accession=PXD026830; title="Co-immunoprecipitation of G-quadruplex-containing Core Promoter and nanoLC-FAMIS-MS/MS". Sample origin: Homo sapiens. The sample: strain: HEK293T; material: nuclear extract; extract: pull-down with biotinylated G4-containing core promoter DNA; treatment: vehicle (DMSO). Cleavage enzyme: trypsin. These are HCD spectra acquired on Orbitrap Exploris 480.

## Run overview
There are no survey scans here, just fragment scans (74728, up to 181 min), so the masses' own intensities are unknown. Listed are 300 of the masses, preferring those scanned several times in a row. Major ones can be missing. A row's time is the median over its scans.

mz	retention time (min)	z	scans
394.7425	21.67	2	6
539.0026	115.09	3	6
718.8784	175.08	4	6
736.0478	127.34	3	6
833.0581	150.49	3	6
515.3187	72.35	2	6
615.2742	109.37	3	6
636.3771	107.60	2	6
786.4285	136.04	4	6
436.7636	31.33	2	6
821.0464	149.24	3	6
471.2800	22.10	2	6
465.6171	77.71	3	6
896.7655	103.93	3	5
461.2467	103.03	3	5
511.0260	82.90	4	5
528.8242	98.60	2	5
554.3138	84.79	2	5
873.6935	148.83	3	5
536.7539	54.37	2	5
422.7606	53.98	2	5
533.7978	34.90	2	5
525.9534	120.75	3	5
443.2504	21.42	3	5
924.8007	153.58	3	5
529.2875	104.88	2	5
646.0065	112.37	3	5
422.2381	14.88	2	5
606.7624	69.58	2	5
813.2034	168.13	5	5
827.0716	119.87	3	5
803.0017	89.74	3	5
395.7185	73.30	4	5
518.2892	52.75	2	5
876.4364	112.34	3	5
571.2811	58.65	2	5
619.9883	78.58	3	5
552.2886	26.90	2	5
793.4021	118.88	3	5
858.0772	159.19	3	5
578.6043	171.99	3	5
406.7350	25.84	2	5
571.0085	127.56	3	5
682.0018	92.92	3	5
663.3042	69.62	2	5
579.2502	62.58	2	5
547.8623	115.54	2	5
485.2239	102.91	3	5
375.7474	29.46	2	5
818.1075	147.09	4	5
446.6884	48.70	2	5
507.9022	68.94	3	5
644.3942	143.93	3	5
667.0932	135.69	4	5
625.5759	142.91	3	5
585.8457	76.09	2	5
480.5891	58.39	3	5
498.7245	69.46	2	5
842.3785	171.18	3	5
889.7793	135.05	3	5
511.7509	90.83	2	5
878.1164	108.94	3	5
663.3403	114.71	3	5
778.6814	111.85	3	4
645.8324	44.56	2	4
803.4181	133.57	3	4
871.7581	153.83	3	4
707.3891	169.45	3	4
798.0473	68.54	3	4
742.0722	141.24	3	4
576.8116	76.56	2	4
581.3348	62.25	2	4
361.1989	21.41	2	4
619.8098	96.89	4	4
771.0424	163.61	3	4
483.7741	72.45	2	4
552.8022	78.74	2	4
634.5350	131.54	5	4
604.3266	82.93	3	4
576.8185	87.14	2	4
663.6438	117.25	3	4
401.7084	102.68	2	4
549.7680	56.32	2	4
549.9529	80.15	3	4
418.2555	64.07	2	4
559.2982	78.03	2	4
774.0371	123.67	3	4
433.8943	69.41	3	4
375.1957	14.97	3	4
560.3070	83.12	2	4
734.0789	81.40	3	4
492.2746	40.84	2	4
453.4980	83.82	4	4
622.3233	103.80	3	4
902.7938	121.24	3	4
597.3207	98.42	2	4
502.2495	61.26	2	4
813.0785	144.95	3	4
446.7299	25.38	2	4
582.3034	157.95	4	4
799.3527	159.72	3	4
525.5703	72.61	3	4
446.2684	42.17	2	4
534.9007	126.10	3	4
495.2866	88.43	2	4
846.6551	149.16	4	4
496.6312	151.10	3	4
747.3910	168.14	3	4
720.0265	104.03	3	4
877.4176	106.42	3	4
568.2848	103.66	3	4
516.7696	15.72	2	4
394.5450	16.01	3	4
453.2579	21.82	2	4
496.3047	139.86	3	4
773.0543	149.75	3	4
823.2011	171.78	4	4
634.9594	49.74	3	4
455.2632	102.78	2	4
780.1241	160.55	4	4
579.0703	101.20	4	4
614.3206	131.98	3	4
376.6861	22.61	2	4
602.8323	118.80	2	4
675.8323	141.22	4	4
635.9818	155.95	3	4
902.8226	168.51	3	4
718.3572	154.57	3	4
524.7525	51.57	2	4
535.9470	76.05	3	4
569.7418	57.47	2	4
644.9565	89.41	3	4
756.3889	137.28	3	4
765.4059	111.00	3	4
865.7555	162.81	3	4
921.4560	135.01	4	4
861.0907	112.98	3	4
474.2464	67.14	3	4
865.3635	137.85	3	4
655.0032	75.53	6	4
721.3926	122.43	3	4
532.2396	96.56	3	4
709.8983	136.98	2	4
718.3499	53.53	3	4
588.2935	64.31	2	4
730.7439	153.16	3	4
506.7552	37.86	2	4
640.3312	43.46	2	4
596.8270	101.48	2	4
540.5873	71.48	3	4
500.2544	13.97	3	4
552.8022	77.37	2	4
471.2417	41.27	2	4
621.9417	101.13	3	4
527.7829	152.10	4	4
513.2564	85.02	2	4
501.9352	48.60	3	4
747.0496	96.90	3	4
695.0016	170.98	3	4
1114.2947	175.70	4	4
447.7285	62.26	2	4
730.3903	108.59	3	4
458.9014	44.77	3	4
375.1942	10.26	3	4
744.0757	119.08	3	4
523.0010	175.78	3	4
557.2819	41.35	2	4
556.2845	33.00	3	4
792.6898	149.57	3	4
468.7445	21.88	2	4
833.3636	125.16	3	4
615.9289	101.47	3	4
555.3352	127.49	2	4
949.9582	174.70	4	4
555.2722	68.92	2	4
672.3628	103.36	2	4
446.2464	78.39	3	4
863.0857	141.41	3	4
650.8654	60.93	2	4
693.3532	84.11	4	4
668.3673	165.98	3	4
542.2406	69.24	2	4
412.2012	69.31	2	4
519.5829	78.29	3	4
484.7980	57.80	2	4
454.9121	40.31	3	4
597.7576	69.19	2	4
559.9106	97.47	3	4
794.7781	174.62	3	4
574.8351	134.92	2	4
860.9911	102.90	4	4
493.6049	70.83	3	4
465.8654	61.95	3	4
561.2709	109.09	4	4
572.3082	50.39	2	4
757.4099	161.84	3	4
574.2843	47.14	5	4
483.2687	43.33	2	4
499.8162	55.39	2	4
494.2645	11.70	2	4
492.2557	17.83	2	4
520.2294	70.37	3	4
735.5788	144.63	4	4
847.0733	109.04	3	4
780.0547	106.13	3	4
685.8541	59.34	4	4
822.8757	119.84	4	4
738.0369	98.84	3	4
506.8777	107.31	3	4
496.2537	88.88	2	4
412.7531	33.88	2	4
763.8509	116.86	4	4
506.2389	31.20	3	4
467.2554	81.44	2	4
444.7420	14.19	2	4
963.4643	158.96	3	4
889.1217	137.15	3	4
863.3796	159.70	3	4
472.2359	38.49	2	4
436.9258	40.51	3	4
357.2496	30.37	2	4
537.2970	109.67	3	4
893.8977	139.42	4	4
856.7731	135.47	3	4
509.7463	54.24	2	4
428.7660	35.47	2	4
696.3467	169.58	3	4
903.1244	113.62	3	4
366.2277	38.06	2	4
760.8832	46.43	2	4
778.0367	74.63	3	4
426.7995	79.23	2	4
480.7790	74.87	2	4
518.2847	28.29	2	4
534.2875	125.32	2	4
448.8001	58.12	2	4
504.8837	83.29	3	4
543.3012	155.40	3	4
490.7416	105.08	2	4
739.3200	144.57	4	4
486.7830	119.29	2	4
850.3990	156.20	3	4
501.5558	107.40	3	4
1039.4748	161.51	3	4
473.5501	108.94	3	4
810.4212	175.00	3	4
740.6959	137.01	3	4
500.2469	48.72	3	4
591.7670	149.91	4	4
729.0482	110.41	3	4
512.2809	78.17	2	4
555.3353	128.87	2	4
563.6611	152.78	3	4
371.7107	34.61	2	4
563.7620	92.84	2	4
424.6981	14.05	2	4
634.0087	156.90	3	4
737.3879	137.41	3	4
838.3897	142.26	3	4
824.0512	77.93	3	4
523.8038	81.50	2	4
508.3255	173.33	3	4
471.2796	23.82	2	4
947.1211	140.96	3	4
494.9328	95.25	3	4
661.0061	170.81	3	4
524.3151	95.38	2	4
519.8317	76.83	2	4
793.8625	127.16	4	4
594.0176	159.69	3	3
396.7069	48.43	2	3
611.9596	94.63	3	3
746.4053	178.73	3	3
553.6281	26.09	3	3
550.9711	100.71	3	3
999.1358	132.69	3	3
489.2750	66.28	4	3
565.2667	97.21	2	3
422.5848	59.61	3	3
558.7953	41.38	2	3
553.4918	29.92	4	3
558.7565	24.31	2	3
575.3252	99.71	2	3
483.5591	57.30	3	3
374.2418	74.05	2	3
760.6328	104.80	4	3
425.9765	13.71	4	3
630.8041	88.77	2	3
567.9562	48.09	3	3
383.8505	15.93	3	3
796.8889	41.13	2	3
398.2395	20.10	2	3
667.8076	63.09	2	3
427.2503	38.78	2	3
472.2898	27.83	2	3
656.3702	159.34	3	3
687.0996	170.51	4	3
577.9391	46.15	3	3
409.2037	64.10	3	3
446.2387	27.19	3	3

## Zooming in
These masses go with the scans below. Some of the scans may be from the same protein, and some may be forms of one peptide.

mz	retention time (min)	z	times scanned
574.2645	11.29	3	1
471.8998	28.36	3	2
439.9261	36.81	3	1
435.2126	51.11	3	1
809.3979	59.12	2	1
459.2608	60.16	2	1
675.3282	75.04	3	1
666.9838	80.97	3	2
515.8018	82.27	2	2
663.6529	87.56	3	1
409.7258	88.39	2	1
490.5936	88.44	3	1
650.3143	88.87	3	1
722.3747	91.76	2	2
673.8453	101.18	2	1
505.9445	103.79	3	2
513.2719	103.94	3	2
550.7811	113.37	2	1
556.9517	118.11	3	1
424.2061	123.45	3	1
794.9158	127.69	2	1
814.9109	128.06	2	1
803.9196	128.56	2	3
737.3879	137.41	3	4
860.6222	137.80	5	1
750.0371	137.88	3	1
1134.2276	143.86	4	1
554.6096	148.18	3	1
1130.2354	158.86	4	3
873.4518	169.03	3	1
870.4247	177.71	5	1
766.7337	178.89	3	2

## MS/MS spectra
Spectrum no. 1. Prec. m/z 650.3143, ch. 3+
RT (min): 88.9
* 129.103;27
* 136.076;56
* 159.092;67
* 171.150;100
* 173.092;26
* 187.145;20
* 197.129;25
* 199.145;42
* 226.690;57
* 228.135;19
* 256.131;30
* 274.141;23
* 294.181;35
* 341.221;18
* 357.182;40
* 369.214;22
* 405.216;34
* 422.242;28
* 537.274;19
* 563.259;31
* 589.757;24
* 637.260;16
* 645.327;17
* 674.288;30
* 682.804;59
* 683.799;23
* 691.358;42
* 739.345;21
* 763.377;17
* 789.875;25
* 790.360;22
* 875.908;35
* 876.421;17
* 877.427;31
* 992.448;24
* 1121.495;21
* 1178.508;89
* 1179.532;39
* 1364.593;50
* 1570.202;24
Match: VVTATLWGEDADKFDGS[Dehydrated]R
Assignment confidence: 55%
Runners-up: VVTATLWGEDADKFD[Dehydrated]GSR - 35%
These differ only in where the modification sits.
Explained peaks (top candidate):
159.092,imm(W)
171.150,a2
173.092,internal TA
199.145,b2
256.131,internal TAT-H2O
274.141,internal TAT
563.259,y5
589.757,y11++
674.288,y12-NH3++
682.804,y12++
691.358,y6
739.345,y13++
789.875,y14++
875.908,y16++
877.427,y8
992.448,y9
1121.495,y10
1178.508,y11
1364.593,y12

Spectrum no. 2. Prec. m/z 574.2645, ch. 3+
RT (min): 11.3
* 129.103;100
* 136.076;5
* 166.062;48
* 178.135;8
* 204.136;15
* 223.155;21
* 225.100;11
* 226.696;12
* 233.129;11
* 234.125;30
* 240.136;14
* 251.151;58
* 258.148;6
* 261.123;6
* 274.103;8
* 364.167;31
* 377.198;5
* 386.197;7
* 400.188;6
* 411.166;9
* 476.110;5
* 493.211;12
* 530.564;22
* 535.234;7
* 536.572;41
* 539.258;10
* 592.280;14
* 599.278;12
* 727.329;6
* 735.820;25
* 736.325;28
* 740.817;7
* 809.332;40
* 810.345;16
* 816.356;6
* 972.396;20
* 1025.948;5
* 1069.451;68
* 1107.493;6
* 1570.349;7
Match: IHSGEKPYGC[Carbamidomethyl]VEC[Carbamidomethyl]GK
Assignment confidence: 99%
Explained peaks:
129.103,y1-H2O
136.076,imm(Y)
204.136,y2
223.155,a2
225.100,internal HS
233.129,internal PY-CO
240.136,internal EK-H2O
251.151,b2
258.148,internal EK
261.123,internal PY
274.103,internal SGE
364.167,y3
377.198,b4-H2O
411.166,internal HSGE
493.211,y4
535.234,y9++
536.572,y14+++
592.280,y5
599.278,y10++
735.820,y13++
736.325,y13++ isotope
809.332,y7
972.396,y8
1069.451,y9

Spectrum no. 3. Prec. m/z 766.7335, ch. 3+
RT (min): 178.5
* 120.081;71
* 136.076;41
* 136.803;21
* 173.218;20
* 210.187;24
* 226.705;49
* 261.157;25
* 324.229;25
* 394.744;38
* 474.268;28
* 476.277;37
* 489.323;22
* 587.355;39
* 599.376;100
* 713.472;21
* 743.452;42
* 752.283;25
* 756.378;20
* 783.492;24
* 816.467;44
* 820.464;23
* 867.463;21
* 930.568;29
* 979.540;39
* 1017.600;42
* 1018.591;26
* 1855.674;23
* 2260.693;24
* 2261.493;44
Match: RKDGVFLYFEDNAGVIVNNK
Assignment confidence: 90%
Explained peaks:
120.081,imm(F)
136.076,imm(Y)
261.157,y2
474.268,y4
587.355,y5
743.452,y7
816.467,b7
979.540,b8

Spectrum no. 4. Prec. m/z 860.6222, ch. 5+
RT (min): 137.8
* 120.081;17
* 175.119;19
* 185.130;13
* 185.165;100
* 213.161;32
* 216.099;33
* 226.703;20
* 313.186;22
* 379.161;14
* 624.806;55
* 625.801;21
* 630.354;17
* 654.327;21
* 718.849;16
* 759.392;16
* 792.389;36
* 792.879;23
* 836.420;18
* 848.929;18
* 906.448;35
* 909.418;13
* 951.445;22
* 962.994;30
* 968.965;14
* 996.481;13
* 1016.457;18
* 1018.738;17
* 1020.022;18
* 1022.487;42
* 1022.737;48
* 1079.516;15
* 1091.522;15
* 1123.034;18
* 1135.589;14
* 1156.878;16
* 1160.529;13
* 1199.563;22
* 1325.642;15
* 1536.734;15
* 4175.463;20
Match: VISQYLQSTHAPTHSDYTMTLLDLFEVEKDGEKEAFR
Assignment confidence: 90%
Explained peaks:
120.081,imm(F)
175.119,y1
185.165,a2
213.161,b2
216.099,internal SQ
379.161,internal SQY
654.327,y11++
718.849,y12++
792.389,y13++
836.420,y7
848.929,y14++
906.448,y15++
951.445,y8
962.994,y16++
1123.034,b20-NH3++
1135.589,y19++

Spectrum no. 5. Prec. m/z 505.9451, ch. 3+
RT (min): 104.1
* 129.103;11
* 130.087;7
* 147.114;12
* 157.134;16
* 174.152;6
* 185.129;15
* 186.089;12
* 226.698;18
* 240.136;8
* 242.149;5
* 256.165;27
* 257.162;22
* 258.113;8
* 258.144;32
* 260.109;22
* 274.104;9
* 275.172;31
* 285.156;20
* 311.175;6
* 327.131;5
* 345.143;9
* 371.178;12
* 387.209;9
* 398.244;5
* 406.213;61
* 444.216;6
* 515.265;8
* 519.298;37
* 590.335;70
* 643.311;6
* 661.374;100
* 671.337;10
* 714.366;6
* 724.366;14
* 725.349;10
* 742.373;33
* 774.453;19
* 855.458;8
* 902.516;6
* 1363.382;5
Match: VGQLSEGAIAAIMQK
Assignment confidence: 99%
Explained peaks:
129.103,a2
130.087,y1-NH3
147.114,y1
157.134,internal AI-CO
185.129,internal AI
186.089,internal GQ
242.149,internal QL
256.165,internal AIA
257.162,a3
258.144,y2-NH3
260.109,internal MQ
274.104,internal SEG
275.172,y2
285.156,b3
345.143,internal SEGA
387.209,internal AAIM
398.244,b4
406.213,y3
519.298,y4
590.335,y5
661.374,y6
671.337,b7
724.366,b8-H2O
725.349,b8-NH3
742.373,b8
774.453,y7
855.458,b9
902.516,y9

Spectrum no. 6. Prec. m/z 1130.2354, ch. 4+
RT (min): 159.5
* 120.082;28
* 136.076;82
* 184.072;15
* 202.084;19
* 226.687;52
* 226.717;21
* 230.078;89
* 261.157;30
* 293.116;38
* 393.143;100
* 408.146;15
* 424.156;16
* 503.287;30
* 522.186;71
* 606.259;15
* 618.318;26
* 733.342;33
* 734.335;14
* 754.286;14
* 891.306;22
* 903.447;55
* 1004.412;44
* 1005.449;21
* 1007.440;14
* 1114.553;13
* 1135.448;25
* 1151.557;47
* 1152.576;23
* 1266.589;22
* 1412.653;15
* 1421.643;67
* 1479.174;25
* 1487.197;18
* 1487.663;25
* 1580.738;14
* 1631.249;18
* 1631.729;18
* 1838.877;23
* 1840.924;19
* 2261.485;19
Match: NDYEMTFNNETSVMPC[Carbamidomethyl]EDDHHLPTVQFDFTGIDDLENK
Assignment confidence: 90%
Explained peaks:
120.082,imm(F)
136.076,imm(Y)
202.084,a2
230.078,b2
261.157,y2
293.116,internal YE
393.143,b3
408.146,internal DYE
424.156,internal YEM
503.287,y4
522.186,b4
618.318,y5
733.342,y6
754.286,b6
903.447,y8
1151.557,y10
1266.589,y11
1412.653,y24-H2O++
1421.643,y24++
1838.877,y16

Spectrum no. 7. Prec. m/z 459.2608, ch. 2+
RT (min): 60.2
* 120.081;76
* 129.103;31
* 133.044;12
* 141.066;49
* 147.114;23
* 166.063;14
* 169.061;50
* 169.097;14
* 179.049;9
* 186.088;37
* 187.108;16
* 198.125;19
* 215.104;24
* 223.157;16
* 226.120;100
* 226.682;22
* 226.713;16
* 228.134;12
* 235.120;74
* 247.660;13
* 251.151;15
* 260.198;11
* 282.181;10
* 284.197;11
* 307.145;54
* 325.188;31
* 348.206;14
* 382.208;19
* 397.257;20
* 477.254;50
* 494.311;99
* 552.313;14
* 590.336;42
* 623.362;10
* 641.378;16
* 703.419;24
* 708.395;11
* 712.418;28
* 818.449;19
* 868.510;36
Match: VDIIGIC[Carbamidomethyl]K
Assignment confidence: 99%
Explained peaks:
129.103,y1-H2O
133.044,imm(C(cam))
147.114,y1
187.108,a2
215.104,b2
284.197,internal IIG
307.145,y2
477.254,y4
590.336,y5
703.419,y6
818.449,y7

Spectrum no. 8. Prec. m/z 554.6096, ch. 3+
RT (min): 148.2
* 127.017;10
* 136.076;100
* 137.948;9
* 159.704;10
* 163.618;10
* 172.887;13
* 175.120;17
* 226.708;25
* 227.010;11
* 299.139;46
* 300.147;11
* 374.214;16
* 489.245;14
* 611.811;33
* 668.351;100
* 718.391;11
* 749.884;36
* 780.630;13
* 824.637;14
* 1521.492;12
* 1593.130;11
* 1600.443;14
Match: YYLIQLLEDDAQR with a sodium ion in place of a proton (+21.982 Da); the site is not settled
Assignment confidence: 90%
Explained peaks:
136.076,imm(Y)
175.120,y1
299.139,a2
374.214,y3
489.245,y4
611.811,y10++
668.351,y11++
749.884,y12++

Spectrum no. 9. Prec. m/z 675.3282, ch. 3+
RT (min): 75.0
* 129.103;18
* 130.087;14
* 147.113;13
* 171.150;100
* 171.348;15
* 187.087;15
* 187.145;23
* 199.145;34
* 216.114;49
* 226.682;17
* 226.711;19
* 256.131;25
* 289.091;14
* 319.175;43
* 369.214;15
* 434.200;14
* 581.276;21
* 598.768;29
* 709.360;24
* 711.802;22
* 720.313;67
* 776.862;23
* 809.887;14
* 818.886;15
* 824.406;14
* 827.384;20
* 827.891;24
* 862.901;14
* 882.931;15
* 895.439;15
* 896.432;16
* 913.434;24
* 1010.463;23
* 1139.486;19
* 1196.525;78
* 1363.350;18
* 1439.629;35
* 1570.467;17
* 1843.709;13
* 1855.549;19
Match: unknown

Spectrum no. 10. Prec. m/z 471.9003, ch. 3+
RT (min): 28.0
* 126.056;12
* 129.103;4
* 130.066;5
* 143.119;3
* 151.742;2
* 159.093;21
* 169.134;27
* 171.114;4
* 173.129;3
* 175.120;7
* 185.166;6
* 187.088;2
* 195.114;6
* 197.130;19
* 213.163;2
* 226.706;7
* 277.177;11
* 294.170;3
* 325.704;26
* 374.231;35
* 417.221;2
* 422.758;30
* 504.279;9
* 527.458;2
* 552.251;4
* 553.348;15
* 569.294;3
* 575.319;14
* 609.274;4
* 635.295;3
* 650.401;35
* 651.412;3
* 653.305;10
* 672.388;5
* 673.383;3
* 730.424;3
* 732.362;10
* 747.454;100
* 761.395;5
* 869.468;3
Match: RHEETWAESLR
Assignment confidence: 99%
Explained peaks:
159.093,imm(W)
175.120,y1
294.170,b2
504.279,y4
552.251,b4
575.319,y5
635.295,b5-H2O
653.305,b5
761.395,y6

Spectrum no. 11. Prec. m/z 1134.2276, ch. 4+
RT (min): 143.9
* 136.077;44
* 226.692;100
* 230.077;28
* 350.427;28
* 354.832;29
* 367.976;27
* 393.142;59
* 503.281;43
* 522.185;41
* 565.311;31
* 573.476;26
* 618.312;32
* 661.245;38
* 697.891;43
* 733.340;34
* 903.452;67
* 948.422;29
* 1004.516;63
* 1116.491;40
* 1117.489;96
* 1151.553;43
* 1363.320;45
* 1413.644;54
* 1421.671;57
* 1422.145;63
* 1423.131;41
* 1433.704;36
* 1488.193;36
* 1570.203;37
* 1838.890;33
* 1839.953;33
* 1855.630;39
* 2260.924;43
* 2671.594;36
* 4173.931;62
Against scan 6, this peptide measures about 15.97 Da heavier. The peaks in common include that scan's b3, b4, y4, y5, y6, y8, y10 and y16.
Match: NDYEMTFNNETSVM[Oxidation]PC[Carbamidomethyl]EDDHHLPTVQFDFTGIDDLENK
Assignment confidence: 65%
Runners-up: NDYEM[Oxidation]TFNNETSVMPC[Carbamidomethyl]EDDHHLPTVQFDFTGIDDLENK - 25%
These differ only in where the modification sits.
Explained peaks (top candidate):
136.077,imm(Y)
230.077,b2
393.142,b3
503.281,y4
522.185,b4
618.312,y5
733.340,y6
903.452,y8
1151.553,y10
1413.644,y12
1838.890,y16

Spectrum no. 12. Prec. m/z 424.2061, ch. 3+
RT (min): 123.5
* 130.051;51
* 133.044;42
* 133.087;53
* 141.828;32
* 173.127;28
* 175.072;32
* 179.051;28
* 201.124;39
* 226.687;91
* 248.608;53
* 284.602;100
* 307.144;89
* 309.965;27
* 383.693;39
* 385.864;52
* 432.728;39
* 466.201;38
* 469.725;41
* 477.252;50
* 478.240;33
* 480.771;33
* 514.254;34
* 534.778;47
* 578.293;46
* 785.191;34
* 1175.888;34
Match: DSLVDIIGIC[Carbamidomethyl]K plus a calcium ion in place of two protons (+37.947 Da), site not determined
Assignment confidence: 90%
Explained peaks:
133.044,imm(C(cam))
175.072,a2
307.144,y2
385.864,y10+++
469.725,y8-NH3++
477.252,y4
478.240,y8++
534.778,y9++
578.293,y10++

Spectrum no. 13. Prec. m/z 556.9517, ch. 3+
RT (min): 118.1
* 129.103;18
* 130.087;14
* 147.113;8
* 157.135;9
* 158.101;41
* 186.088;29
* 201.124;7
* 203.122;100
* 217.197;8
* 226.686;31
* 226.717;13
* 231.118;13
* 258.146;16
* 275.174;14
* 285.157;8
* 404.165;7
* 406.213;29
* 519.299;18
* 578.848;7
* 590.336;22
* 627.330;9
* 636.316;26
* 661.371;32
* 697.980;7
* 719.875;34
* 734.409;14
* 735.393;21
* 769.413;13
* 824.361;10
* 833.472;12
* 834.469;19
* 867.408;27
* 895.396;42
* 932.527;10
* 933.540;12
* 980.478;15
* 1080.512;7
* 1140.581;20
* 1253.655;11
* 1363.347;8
Compared with scan 5, the neutral mass is about 153.02 Da heavier. Recurring here: that scan's y1, y2, y3, y4, y5 and y6. Shifted by that mass: scan 5's b7 to 824.361 (b8 here), b8 to 895.396 (b9 here).
Match: MVGQLSEGAIAAIMQK + a sodium ion in place of a proton (+21.982 Da) (site open)
Assignment confidence: 90%
Explained peaks:
129.103,y1-H2O
130.087,y1-NH3
147.113,y1
186.088,internal GQ
201.124,internal LS
203.122,a2
231.118,b2
258.146,y2-NH3
275.174,y2
285.157,internal VGQ
406.213,y3
519.299,y4
590.336,y5
627.330,y12++
661.371,y6
719.875,y14++
769.413,y15++
824.361,b8
867.408,a9
895.396,b9
1140.581,y11
1253.655,y12

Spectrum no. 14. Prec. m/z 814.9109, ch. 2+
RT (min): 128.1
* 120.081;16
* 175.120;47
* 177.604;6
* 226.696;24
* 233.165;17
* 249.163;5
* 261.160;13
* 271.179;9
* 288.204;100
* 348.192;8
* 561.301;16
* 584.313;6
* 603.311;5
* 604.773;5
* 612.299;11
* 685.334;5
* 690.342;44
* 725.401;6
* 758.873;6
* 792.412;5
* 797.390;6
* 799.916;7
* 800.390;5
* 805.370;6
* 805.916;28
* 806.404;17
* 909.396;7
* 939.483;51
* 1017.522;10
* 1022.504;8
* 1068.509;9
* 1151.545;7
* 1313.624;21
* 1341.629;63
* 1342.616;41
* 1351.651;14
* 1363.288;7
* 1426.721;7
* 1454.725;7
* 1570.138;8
Match: LFSLELVDESGEIR, carrying a sodium ion in place of a proton (+21.982 Da) at an undetermined site
Assignment confidence: 90%
Explained peaks:
120.081,imm(F)
175.120,y1
233.165,a2
261.160,b2
271.179,y2-NH3
288.204,y2
348.192,b3
561.301,y5
612.299,b5
690.342,y6
805.370,y7
805.916,precursor-H2O++
806.404,precursor-NH3++
939.483,b8
1017.522,y9
1313.624,a12
1341.629,b12
1351.651,y12-NH3

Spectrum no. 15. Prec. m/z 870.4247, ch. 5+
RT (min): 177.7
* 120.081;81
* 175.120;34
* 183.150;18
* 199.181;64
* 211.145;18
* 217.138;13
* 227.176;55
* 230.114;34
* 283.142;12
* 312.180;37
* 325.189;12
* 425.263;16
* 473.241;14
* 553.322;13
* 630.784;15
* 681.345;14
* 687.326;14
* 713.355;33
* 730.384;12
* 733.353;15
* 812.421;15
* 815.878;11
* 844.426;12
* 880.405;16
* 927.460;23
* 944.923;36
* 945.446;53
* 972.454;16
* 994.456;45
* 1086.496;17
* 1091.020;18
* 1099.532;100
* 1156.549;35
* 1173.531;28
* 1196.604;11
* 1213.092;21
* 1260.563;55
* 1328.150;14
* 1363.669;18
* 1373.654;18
Match: LLMSDGLNTLSSFMLATQLNPLVEEEQLSSNC[Carbamidomethyl]VC[Carbamidomethyl]QIHR
Assignment confidence: 99%
Explained peaks:
120.081,imm(F)
175.120,y1
183.150,internal PL-CO
199.181,a2
211.145,internal PL
227.176,b2
230.114,internal TQ
312.180,y2
325.189,internal LNP
425.263,y3
553.322,y4
630.784,y10++
687.326,y11++
713.355,y5
730.384,b7
733.353,y18+++
812.421,y6
815.878,y13++
844.426,b8
880.405,y14++
927.460,b9-H2O
944.923,y15++
972.454,y7
994.456,y16++
1086.496,y8
1091.020,y18-NH3++
1099.532,y18++
1156.549,y19++
1173.531,y9
1213.092,y20++
1260.563,y10
1373.654,y11

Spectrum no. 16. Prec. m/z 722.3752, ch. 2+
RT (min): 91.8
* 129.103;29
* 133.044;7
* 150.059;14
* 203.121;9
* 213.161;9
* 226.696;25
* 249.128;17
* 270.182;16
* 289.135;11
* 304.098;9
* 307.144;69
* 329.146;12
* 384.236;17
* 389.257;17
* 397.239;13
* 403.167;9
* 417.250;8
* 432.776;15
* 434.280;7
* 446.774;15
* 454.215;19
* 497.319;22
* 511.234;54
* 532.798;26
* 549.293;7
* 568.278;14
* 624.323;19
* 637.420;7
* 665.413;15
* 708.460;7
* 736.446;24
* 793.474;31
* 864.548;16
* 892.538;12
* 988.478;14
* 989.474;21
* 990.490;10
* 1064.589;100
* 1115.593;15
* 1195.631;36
Match: LNRLPAAGVGDMVM
Assignment confidence: 99%
Explained peaks:
150.059,y1
249.128,y2
304.098,internal GDM
329.146,internal GVGD
384.236,b3
397.239,b8++
403.167,internal VGDM
446.774,b9++
497.319,b4
532.798,b11++
637.420,a6
665.413,b6
708.460,a7
736.446,b7
793.474,b8
864.548,a9
892.538,b9
1064.589,b11
1195.631,b12

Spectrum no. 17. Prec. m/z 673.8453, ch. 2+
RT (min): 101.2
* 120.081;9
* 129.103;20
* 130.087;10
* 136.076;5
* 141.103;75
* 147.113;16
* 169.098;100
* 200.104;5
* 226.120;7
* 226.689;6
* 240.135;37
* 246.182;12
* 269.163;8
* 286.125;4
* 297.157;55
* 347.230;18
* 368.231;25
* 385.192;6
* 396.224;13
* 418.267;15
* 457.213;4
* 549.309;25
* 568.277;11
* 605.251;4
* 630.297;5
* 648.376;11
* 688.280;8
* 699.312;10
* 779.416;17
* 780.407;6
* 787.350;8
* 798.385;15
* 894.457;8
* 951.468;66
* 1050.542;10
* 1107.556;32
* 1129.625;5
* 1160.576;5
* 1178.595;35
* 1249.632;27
Match: PAAGVGDMVMATVK
Assignment confidence: 99%
Explained peaks:
129.103,y1-H2O
130.087,y1-NH3
141.103,a2
147.113,y1
169.098,b2
200.104,internal AAG
240.135,b3
246.182,y2
269.163,a4
297.157,b4
347.230,y3
368.231,a5
396.224,b5
418.267,y4
549.309,y5
568.277,b7
648.376,y6
699.312,b8
779.416,y7
798.385,b9
951.468,y9
1050.542,y10
1107.556,y11
1160.576,y12-H2O
1178.595,y12
1249.632,y13

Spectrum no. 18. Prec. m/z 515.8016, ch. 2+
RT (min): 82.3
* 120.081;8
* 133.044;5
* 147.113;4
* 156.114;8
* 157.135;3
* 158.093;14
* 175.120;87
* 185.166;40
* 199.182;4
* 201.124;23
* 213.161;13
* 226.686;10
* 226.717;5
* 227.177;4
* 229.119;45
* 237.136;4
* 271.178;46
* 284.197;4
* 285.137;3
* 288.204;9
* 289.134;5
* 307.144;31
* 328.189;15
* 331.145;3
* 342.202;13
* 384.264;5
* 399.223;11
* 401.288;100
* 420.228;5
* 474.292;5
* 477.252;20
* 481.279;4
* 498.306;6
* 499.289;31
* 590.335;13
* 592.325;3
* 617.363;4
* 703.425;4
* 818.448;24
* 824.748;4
Against scan 7, the neutral mass is about 113.08 Da heavier. Recurring here: that scan's y1, y2, y4, y5, y6 and y7. Moved by the same mass: scan 7's b2 to 328.189 (b3 here).
Match: LVDIIGIC[Carbamidomethyl]K
Assignment confidence: 99%
Explained peaks:
133.044,imm(C(cam))
147.113,y1
185.166,a2
213.161,b2
284.197,internal IIG
289.134,y2-H2O
307.144,y2
328.189,b3
331.145,internal GIC[Carbamidomethyl]
342.202,internal DII
399.223,internal DIIG
420.228,y3
477.252,y4
590.335,y5
703.425,y6
818.448,y7

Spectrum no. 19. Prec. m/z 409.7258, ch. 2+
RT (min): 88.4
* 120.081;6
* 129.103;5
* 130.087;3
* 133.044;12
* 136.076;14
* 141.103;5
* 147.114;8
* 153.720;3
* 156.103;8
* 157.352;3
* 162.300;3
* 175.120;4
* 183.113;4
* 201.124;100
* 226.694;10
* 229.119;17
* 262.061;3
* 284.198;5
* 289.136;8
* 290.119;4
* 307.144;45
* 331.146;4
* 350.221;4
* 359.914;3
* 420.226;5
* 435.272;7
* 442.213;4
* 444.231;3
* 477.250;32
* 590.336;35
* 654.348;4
Against scan 7, the neutral mass is about 99.07 Da lighter. Shared peaks include scan 7's y1, y2, y4 and y5.
Match: DIIGIC[Carbamidomethyl]K
Assignment confidence: 99%
Explained peaks:
129.103,y1-H2O
130.087,y1-NH3
133.044,imm(C(cam))
147.114,y1
201.124,a2
229.119,b2
284.198,internal IIG
289.136,y2-H2O
290.119,y2-NH3
307.144,y2
331.146,internal GIC[Carbamidomethyl]
420.226,y3
444.231,internal IGIC[Carbamidomethyl]
477.250,y4
590.336,y5

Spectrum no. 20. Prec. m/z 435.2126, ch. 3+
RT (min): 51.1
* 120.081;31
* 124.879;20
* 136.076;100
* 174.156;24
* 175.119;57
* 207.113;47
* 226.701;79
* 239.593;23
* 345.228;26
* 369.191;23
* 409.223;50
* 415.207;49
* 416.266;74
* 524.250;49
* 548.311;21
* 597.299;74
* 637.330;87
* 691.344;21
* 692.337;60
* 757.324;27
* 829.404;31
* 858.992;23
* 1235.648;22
Match: RPDLDC[Carbamidomethyl]MAGLR
Assignment confidence: 99%
Explained peaks:
175.119,y1
345.228,y3
369.191,b3
416.266,y4
597.299,b5
757.324,b6

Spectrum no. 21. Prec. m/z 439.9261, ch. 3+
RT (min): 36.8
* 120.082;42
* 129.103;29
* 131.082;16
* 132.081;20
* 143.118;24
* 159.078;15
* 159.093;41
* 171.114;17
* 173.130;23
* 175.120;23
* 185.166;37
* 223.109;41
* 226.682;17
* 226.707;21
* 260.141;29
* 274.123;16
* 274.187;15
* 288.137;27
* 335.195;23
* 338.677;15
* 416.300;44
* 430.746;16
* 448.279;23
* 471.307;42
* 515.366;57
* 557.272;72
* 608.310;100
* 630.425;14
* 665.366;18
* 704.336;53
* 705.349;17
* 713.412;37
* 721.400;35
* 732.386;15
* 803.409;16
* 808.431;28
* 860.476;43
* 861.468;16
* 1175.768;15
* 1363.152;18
Match: IRDGDFVVLKR
Assignment confidence: 99%
Explained peaks:
120.082,imm(F)
175.120,y1
416.300,y3
515.366,y4
557.272,b5
704.336,b6
803.409,b7

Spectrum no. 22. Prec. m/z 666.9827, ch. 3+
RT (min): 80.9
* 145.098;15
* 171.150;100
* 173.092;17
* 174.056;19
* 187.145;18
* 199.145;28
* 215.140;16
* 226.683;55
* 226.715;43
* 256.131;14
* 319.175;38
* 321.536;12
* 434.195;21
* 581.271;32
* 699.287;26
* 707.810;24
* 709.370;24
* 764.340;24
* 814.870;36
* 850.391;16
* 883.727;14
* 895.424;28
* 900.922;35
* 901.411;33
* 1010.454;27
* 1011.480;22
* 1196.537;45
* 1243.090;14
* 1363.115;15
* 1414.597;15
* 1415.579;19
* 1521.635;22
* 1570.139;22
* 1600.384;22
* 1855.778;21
Match: VVTATLW[Dioxidation]GEDADKFDGSR
Assignment confidence: 90%
Explained peaks:
145.098,internal TA-CO
171.150,a2
173.092,internal TA
187.145,internal TL-CO
199.145,b2
215.140,internal TL
319.175,y3
434.195,y4
581.271,y5
699.287,y12-NH3++
707.810,y12++
709.370,y6
764.340,y13++
814.870,y14++
850.391,y15++
895.424,y8
900.922,y16++
1010.454,y9
1196.537,y11
1414.597,y12

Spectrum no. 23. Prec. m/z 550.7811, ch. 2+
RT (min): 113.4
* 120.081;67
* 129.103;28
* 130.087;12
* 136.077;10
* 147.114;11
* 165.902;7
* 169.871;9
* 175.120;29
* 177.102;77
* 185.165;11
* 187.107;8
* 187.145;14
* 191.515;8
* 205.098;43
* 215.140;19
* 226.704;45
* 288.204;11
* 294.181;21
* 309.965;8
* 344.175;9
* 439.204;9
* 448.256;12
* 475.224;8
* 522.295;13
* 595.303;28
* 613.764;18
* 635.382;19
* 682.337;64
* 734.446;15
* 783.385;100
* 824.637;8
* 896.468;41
Match: GFLTSSFWR
Assignment confidence: 99%
Explained peaks:
120.081,imm(F)
175.120,y1
177.102,a2
187.145,internal LT-CO
205.098,b2
215.140,internal LT
344.175,y2-NH3
595.303,y4
682.337,y5
783.385,y6
896.468,y7

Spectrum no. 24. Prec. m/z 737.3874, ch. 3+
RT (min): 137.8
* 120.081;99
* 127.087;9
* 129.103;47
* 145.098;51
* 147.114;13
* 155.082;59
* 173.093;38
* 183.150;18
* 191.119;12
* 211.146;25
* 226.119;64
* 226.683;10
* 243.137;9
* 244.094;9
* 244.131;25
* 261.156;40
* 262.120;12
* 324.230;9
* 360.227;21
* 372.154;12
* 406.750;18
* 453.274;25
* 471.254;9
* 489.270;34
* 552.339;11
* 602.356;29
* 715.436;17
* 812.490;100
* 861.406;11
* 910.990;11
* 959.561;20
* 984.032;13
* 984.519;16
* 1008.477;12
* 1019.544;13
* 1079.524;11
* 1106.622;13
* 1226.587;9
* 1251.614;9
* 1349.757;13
Match: ATAFNEQVDKFFPLIEVNK
Assignment confidence: 99%
Explained peaks:
120.081,imm(F)
129.103,y1-H2O
145.098,a2
147.114,y1
155.082,b2-H2O
173.093,b2
183.150,internal PL-CO
211.146,internal PL
226.119,b3-H2O
243.137,internal IE
244.094,internal NE
244.131,b3
261.156,y2
262.120,internal FN
324.230,internal PLI
360.227,y3
372.154,internal NEQ
406.750,y7++
453.274,internal PLIE
471.254,y4-H2O
489.270,y4
552.339,internal PLIEV
602.356,y5
715.436,y6
812.490,y7
861.406,b8
959.561,y8
984.032,y16++
1019.544,y17++
1106.622,y9
1251.614,b11
1349.757,y11

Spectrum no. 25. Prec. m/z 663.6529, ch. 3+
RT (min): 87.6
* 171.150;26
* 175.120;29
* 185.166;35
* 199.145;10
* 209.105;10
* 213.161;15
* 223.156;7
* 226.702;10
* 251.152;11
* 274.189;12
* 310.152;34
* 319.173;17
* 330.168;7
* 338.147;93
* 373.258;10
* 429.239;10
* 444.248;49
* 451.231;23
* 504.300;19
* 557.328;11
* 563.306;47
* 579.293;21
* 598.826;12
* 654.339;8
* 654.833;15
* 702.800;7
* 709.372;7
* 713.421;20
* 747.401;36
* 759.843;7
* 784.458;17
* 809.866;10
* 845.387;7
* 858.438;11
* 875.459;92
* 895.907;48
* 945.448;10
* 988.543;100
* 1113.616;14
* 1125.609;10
Match: VVTATLWGEDADKFDGSR plus a sodium ion in place of a proton (+21.982 Da), site not determined
Assignment confidence: 40%
Explained peaks:
171.150,a2
175.120,y1
199.145,b2
319.173,y3
702.800,y12++
709.372,y6
809.866,y14++
845.387,y15++
895.907,y16++
945.448,y17++

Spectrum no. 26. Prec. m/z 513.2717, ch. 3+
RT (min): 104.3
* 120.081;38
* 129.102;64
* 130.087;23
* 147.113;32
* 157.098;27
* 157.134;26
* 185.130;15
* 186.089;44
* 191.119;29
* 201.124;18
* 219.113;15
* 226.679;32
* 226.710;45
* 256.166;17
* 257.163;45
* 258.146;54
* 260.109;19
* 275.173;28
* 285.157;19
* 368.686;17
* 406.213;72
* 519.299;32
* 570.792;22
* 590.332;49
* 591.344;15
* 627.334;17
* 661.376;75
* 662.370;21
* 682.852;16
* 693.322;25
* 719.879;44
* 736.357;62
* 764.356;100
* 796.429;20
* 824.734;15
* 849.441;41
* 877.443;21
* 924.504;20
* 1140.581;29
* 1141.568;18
Against scan 5, the neutral mass is about 21.98 Da heavier. Shared peaks include that scan's b3, y1, y2, y3, y4, y5 and y6. Moved by the same mass: that scan's b7 to 693.322, b8 to 764.356, b9 to 877.443.
Match: VGQLSEGAIAAIMQK with a sodium ion in place of a proton (+21.982 Da); the site is not settled
Assignment confidence: 90%
Explained peaks:
129.102,a2
130.087,y1-NH3
147.113,y1
157.098,b2
157.134,internal AI-CO
185.130,internal AI
186.089,internal GQ
201.124,internal LS
256.166,internal AIA
257.163,a3
258.146,y2-NH3
260.109,internal MQ
275.173,y2
285.157,b3
406.213,y3
519.299,y4
570.792,y11++
590.332,y5
627.334,y12++
661.376,y6
682.852,y13-NH3++
693.322,b7
719.879,y14++
764.356,b8
877.443,b9
1140.581,y11

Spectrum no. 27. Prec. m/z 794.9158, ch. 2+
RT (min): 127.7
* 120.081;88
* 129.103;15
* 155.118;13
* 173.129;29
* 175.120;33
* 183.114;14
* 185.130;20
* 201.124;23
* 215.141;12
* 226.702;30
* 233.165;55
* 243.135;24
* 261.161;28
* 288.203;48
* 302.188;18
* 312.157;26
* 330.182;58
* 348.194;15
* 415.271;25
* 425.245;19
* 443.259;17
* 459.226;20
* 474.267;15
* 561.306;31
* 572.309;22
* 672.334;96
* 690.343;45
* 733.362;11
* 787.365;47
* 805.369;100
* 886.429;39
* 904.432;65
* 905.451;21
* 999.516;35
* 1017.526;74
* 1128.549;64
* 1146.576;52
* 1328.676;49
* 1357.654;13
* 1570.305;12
Match: LFSLE[Dehydrated]LVDESGEIR
Assignment confidence: 50%
Runners-up: LFSLELVD[Dehydrated]ESGEIR - 25%; LFS[Dehydrated]LELVDESGEIR - 5%; LFSLELVDE[Dehydrated]SGEIR - 5%
These differ only in where the modification sits.
Explained peaks (top candidate):
120.081,imm(F)
173.129,internal SL-CO
175.120,y1
183.114,internal SL-H2O
201.124,internal SL
215.141,internal EI-CO
233.165,a2
243.135,internal EI
261.161,b2
288.203,y2
312.157,internal SLE[Dehydrated]
330.182,b3-H2O
348.194,b3
443.259,b4-H2O
459.226,internal FSLE[Dehydrated]
474.267,y4
561.306,y5
572.309,b5
672.334,y6-H2O
690.343,y6
787.365,y7-H2O
805.369,y7
886.429,y8-H2O
904.432,y8
999.516,y9-H2O
1017.526,y9
1128.549,y10
1328.676,y12

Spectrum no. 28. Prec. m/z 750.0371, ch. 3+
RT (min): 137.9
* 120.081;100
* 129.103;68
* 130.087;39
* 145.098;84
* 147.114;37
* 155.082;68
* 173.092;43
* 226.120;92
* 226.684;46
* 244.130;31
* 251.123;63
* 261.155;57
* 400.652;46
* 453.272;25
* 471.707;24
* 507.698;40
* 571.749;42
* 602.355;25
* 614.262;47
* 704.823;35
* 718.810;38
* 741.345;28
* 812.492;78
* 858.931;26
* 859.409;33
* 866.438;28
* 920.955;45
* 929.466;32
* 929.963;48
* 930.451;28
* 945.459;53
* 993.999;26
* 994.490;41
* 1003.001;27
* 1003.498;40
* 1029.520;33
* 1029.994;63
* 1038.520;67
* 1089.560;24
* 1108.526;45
Match: ATAFNEQVDKFFPLIEVNK + a calcium ion in place of two protons (+37.947 Da) (site open)
Assignment confidence: 40%
Explained peaks:
120.081,imm(F)
129.103,y1-H2O
130.087,y1-NH3
145.098,a2
147.114,y1
155.082,b2-H2O
173.092,b2
226.120,b3-H2O
244.130,b3
261.155,y2
453.272,internal PLIE
571.749,b10++
602.355,y5
718.810,b12++
812.492,y7
920.955,y15-NH3++
929.466,y15++
929.963,y15++ isotope
993.999,y16-H2O++
994.490,b17++
1003.001,y16++
1003.498,y16++ isotope
1029.520,y17-H2O++
1029.994,y17-NH3++
1038.520,y17++

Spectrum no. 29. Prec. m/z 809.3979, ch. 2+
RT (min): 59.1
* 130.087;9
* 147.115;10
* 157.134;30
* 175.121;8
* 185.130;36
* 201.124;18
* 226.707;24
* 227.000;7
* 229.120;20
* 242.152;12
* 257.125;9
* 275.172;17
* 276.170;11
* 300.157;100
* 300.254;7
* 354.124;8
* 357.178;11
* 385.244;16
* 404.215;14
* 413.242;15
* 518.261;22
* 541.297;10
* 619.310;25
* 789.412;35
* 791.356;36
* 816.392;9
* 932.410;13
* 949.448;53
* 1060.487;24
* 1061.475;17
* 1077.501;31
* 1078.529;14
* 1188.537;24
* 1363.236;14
Match: ALDLQQC[Carbamidomethyl]GLTNEGAK
Assignment confidence: 99%
Explained peaks:
130.087,y1-NH3
147.115,y1
157.134,a2
185.130,b2
201.124,y2-NH3
229.120,internal LD
242.152,internal LQ
257.125,internal QQ
275.172,y3
300.157,b3
357.178,internal DLQ
385.244,a4
404.215,y4
413.242,b4
518.261,y5
541.297,b5
619.310,y6
789.412,y8
932.410,y9-NH3
949.448,y9
1060.487,y10-NH3
1077.501,y10
1188.537,y11-NH3

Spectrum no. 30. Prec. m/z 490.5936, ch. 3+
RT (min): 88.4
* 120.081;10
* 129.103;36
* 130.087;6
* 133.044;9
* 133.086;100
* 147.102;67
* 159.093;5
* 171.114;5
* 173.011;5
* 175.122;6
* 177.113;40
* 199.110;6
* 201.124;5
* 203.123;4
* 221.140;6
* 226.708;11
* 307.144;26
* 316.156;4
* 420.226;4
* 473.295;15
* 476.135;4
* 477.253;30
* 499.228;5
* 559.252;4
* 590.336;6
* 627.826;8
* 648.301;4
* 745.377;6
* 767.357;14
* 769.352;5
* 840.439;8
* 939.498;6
Relative to scan 18, the neutral mass is about 439.17 Da heavier. Recurring here: scan 18's y2, y3, y4 and y5. Moved by the same mass: scan 18's b3 to 767.357 (b7 here).
Match: SKDSLVDIIGIC[Carbamidomethyl]K and a sodium ion in place of a proton (+21.982 Da), position not fixed by the fragments
Assignment confidence: 90%
Explained peaks:
129.103,y1-H2O
130.087,y1-NH3
133.044,imm(C(cam))
199.110,b2-NH3
307.144,y2
420.226,y3
477.253,y4
590.336,y5
627.826,y11++
767.357,b7
840.439,y7
939.498,y8

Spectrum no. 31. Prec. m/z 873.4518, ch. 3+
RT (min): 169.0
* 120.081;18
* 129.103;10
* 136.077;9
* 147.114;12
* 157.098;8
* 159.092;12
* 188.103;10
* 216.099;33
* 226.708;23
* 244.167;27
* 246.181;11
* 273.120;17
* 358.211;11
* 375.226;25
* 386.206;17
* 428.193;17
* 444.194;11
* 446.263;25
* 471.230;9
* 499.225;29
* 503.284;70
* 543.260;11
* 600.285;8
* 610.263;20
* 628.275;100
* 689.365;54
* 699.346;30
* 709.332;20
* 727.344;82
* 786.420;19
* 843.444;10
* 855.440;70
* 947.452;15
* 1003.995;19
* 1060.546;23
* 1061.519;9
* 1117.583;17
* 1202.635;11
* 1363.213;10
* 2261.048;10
Match: NTGLLLLSEVALGQC[Carbamidomethyl]NELLEANPK + a sodium ion in place of a proton (+21.982 Da) (site open)
Assignment confidence: 40%
Explained peaks:
129.103,y1-H2O
147.114,y1
188.103,a2
216.099,b2
244.167,y2
273.120,b3
358.211,y3
386.206,b4
947.452,y17++
1003.995,y18++
1060.546,y19++

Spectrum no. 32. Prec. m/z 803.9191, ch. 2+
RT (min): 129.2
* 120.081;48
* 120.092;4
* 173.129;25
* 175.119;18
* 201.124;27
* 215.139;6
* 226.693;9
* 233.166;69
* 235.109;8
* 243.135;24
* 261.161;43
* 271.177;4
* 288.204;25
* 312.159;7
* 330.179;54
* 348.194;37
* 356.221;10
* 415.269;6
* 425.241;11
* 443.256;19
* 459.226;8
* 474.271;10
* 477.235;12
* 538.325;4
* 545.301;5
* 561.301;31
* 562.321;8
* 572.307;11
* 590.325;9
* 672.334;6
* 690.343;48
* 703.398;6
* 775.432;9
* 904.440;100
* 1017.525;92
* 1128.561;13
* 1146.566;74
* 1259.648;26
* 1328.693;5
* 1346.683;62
Against scan 14, the neutral mass is about 21.98 Da lighter. Shared peaks include that scan's b2, b3, y1, y2, y5, y6 and y9. Shifted by that mass: scan 14's b5 to 590.325.
Match: LFSLELVDESGEIR
Assignment confidence: 99%
Explained peaks:
120.081,imm(F)
173.129,internal SL-CO
175.119,y1
201.124,internal SL
215.139,internal LE-CO
233.166,a2
235.109,internal FS
243.135,internal LE
261.161,b2
271.177,y2-NH3
288.204,y2
330.179,b3-H2O
348.194,b3
356.221,internal LEL
474.271,y4
477.235,internal FSLE
561.301,y5
562.321,a5
572.307,b5-H2O
590.325,b5
672.334,y6-H2O
690.343,y6
703.398,b6
904.440,y8
1017.525,y9
1128.561,y10-H2O
1146.566,y10
1259.648,y11
1346.683,y12

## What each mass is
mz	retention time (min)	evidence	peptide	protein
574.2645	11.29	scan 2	IHSGEKPYGC[Carbamidomethyl]VEC[Carbamidomethyl]GK	ZNF24
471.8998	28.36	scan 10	RHEETWAESLR	CEP78
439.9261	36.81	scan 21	IRDGDFVVLKR	TRMT6
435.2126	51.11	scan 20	RPDLDC[Carbamidomethyl]MAGLR	CEP78
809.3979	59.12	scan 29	ALDLQQC[Carbamidomethyl]GLTNEGAK	CEP78
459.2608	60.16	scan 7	VDIIGIC[Carbamidomethyl]K	RPA1
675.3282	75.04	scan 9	not assigned	-
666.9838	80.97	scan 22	VVTATLW[Dioxidation]GEDADKFDGSR	RPA1
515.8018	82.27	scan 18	LVDIIGIC[Carbamidomethyl]K	RPA1
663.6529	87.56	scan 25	VVTATLWGEDADKFDGSR plus a sodium ion in place of a proton (+21.982 Da), site not determined (only a guess)	RPA1, if the peptide is right
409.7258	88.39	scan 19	DIIGIC[Carbamidomethyl]K	RPA1
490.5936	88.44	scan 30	SKDSLVDIIGIC[Carbamidomethyl]K, carrying a sodium ion in place of a proton (+21.982 Da) at an undetermined site	RPA1
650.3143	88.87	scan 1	VVTATLWGEDADKFDGS[Dehydrated]R (site uncertain)	RPA1
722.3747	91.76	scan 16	LNRLPAAGVGDMVM	RPL23
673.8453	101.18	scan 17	PAAGVGDMVMATVK	RPL23
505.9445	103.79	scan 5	VGQLSEGAIAAIMQK	RPA1
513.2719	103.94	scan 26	VGQLSEGAIAAIMQK with a sodium ion in place of a proton (+21.982 Da); the site is not settled	RPA1
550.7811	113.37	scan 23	GFLTSSFWR	GLE1
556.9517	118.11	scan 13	MVGQLSEGAIAAIMQK with a sodium ion in place of a proton (+21.982 Da) (unlocalised)	RPA1
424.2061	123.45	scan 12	DSLVDIIGIC[Carbamidomethyl]K with a calcium ion in place of two protons (+37.947 Da) (unlocalised)	RPA1
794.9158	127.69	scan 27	LFSLE[Dehydrated]LVDESGEIR (site uncertain)	RPA1
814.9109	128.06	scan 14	LFSLELVDESGEIR with a sodium ion in place of a proton (+21.982 Da); the site is not settled	RPA1
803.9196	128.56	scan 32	LFSLELVDESGEIR	RPA1
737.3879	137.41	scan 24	ATAFNEQVDKFFPLIEVNK	RPA1
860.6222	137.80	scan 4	VISQYLQSTHAPTHSDYTMTLLDLFEVEKDGEKEAFR	PARP2
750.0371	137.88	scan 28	ATAFNEQVDKFFPLIEVNK plus a calcium ion in place of two protons (+37.947 Da), site not determined (only a guess)	RPA1, if the peptide is right
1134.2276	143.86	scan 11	NDYEMTFNNETSVM[Oxidation]PC[Carbamidomethyl]EDDHHLPTVQFDFTGIDDLENK (site uncertain)	RPA1
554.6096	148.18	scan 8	YYLIQLLEDDAQR plus a sodium ion in place of a proton (+21.982 Da), site not determined	PARP2
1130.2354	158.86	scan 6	NDYEMTFNNETSVMPC[Carbamidomethyl]EDDHHLPTVQFDFTGIDDLENK	RPA1
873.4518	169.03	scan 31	NTGLLLLSEVALGQC[Carbamidomethyl]NELLEANPK and a sodium ion in place of a proton (+21.982 Da), position not fixed by the fragments (only a guess)	PARP2, if the peptide is right
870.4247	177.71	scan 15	LLMSDGLNTLSSFMLATQLNPLVEEEQLSSNC[Carbamidomethyl]VC[Carbamidomethyl]QIHR	RPA1
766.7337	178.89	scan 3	RKDGVFLYFEDNAGVIVNNK	RPL23

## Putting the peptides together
- Scans 1, 5, 6, 7, 11, 12, 13, 14, 15, 18, 19, 22, 24, 26, 27, 30 and 32: 12 peptides of Replication protein A 70 kDa DNA-binding subunit (RPA1, P27694). These scans cover residues 1-16, 44-81, 221-253, 274-324 and 355-372 of its 616 residues. Scans 25 and 28 may belong here too.
- Scans 3, 16 and 17: 3 peptides of Large ribosomal subunit protein uL14 (RPL23, P62829). These scans cover residues 49-66 and 90-109 of its 140 residues.
- Scans 4 and 8: 2 peptides of Poly [ADP-ribose] polymerase 2 (PARP2, Q9UGN5). These scans cover residues 131-143 and 381-417 of its 583 residues. Scan 31 may belong here too.
- Scans 10, 20 and 29: 3 peptides of Centrosomal protein of 78 kDa (CEP78, Q5JTW2). These scans cover residues 207-217, 220-230 and 260-274 of its 689 residues.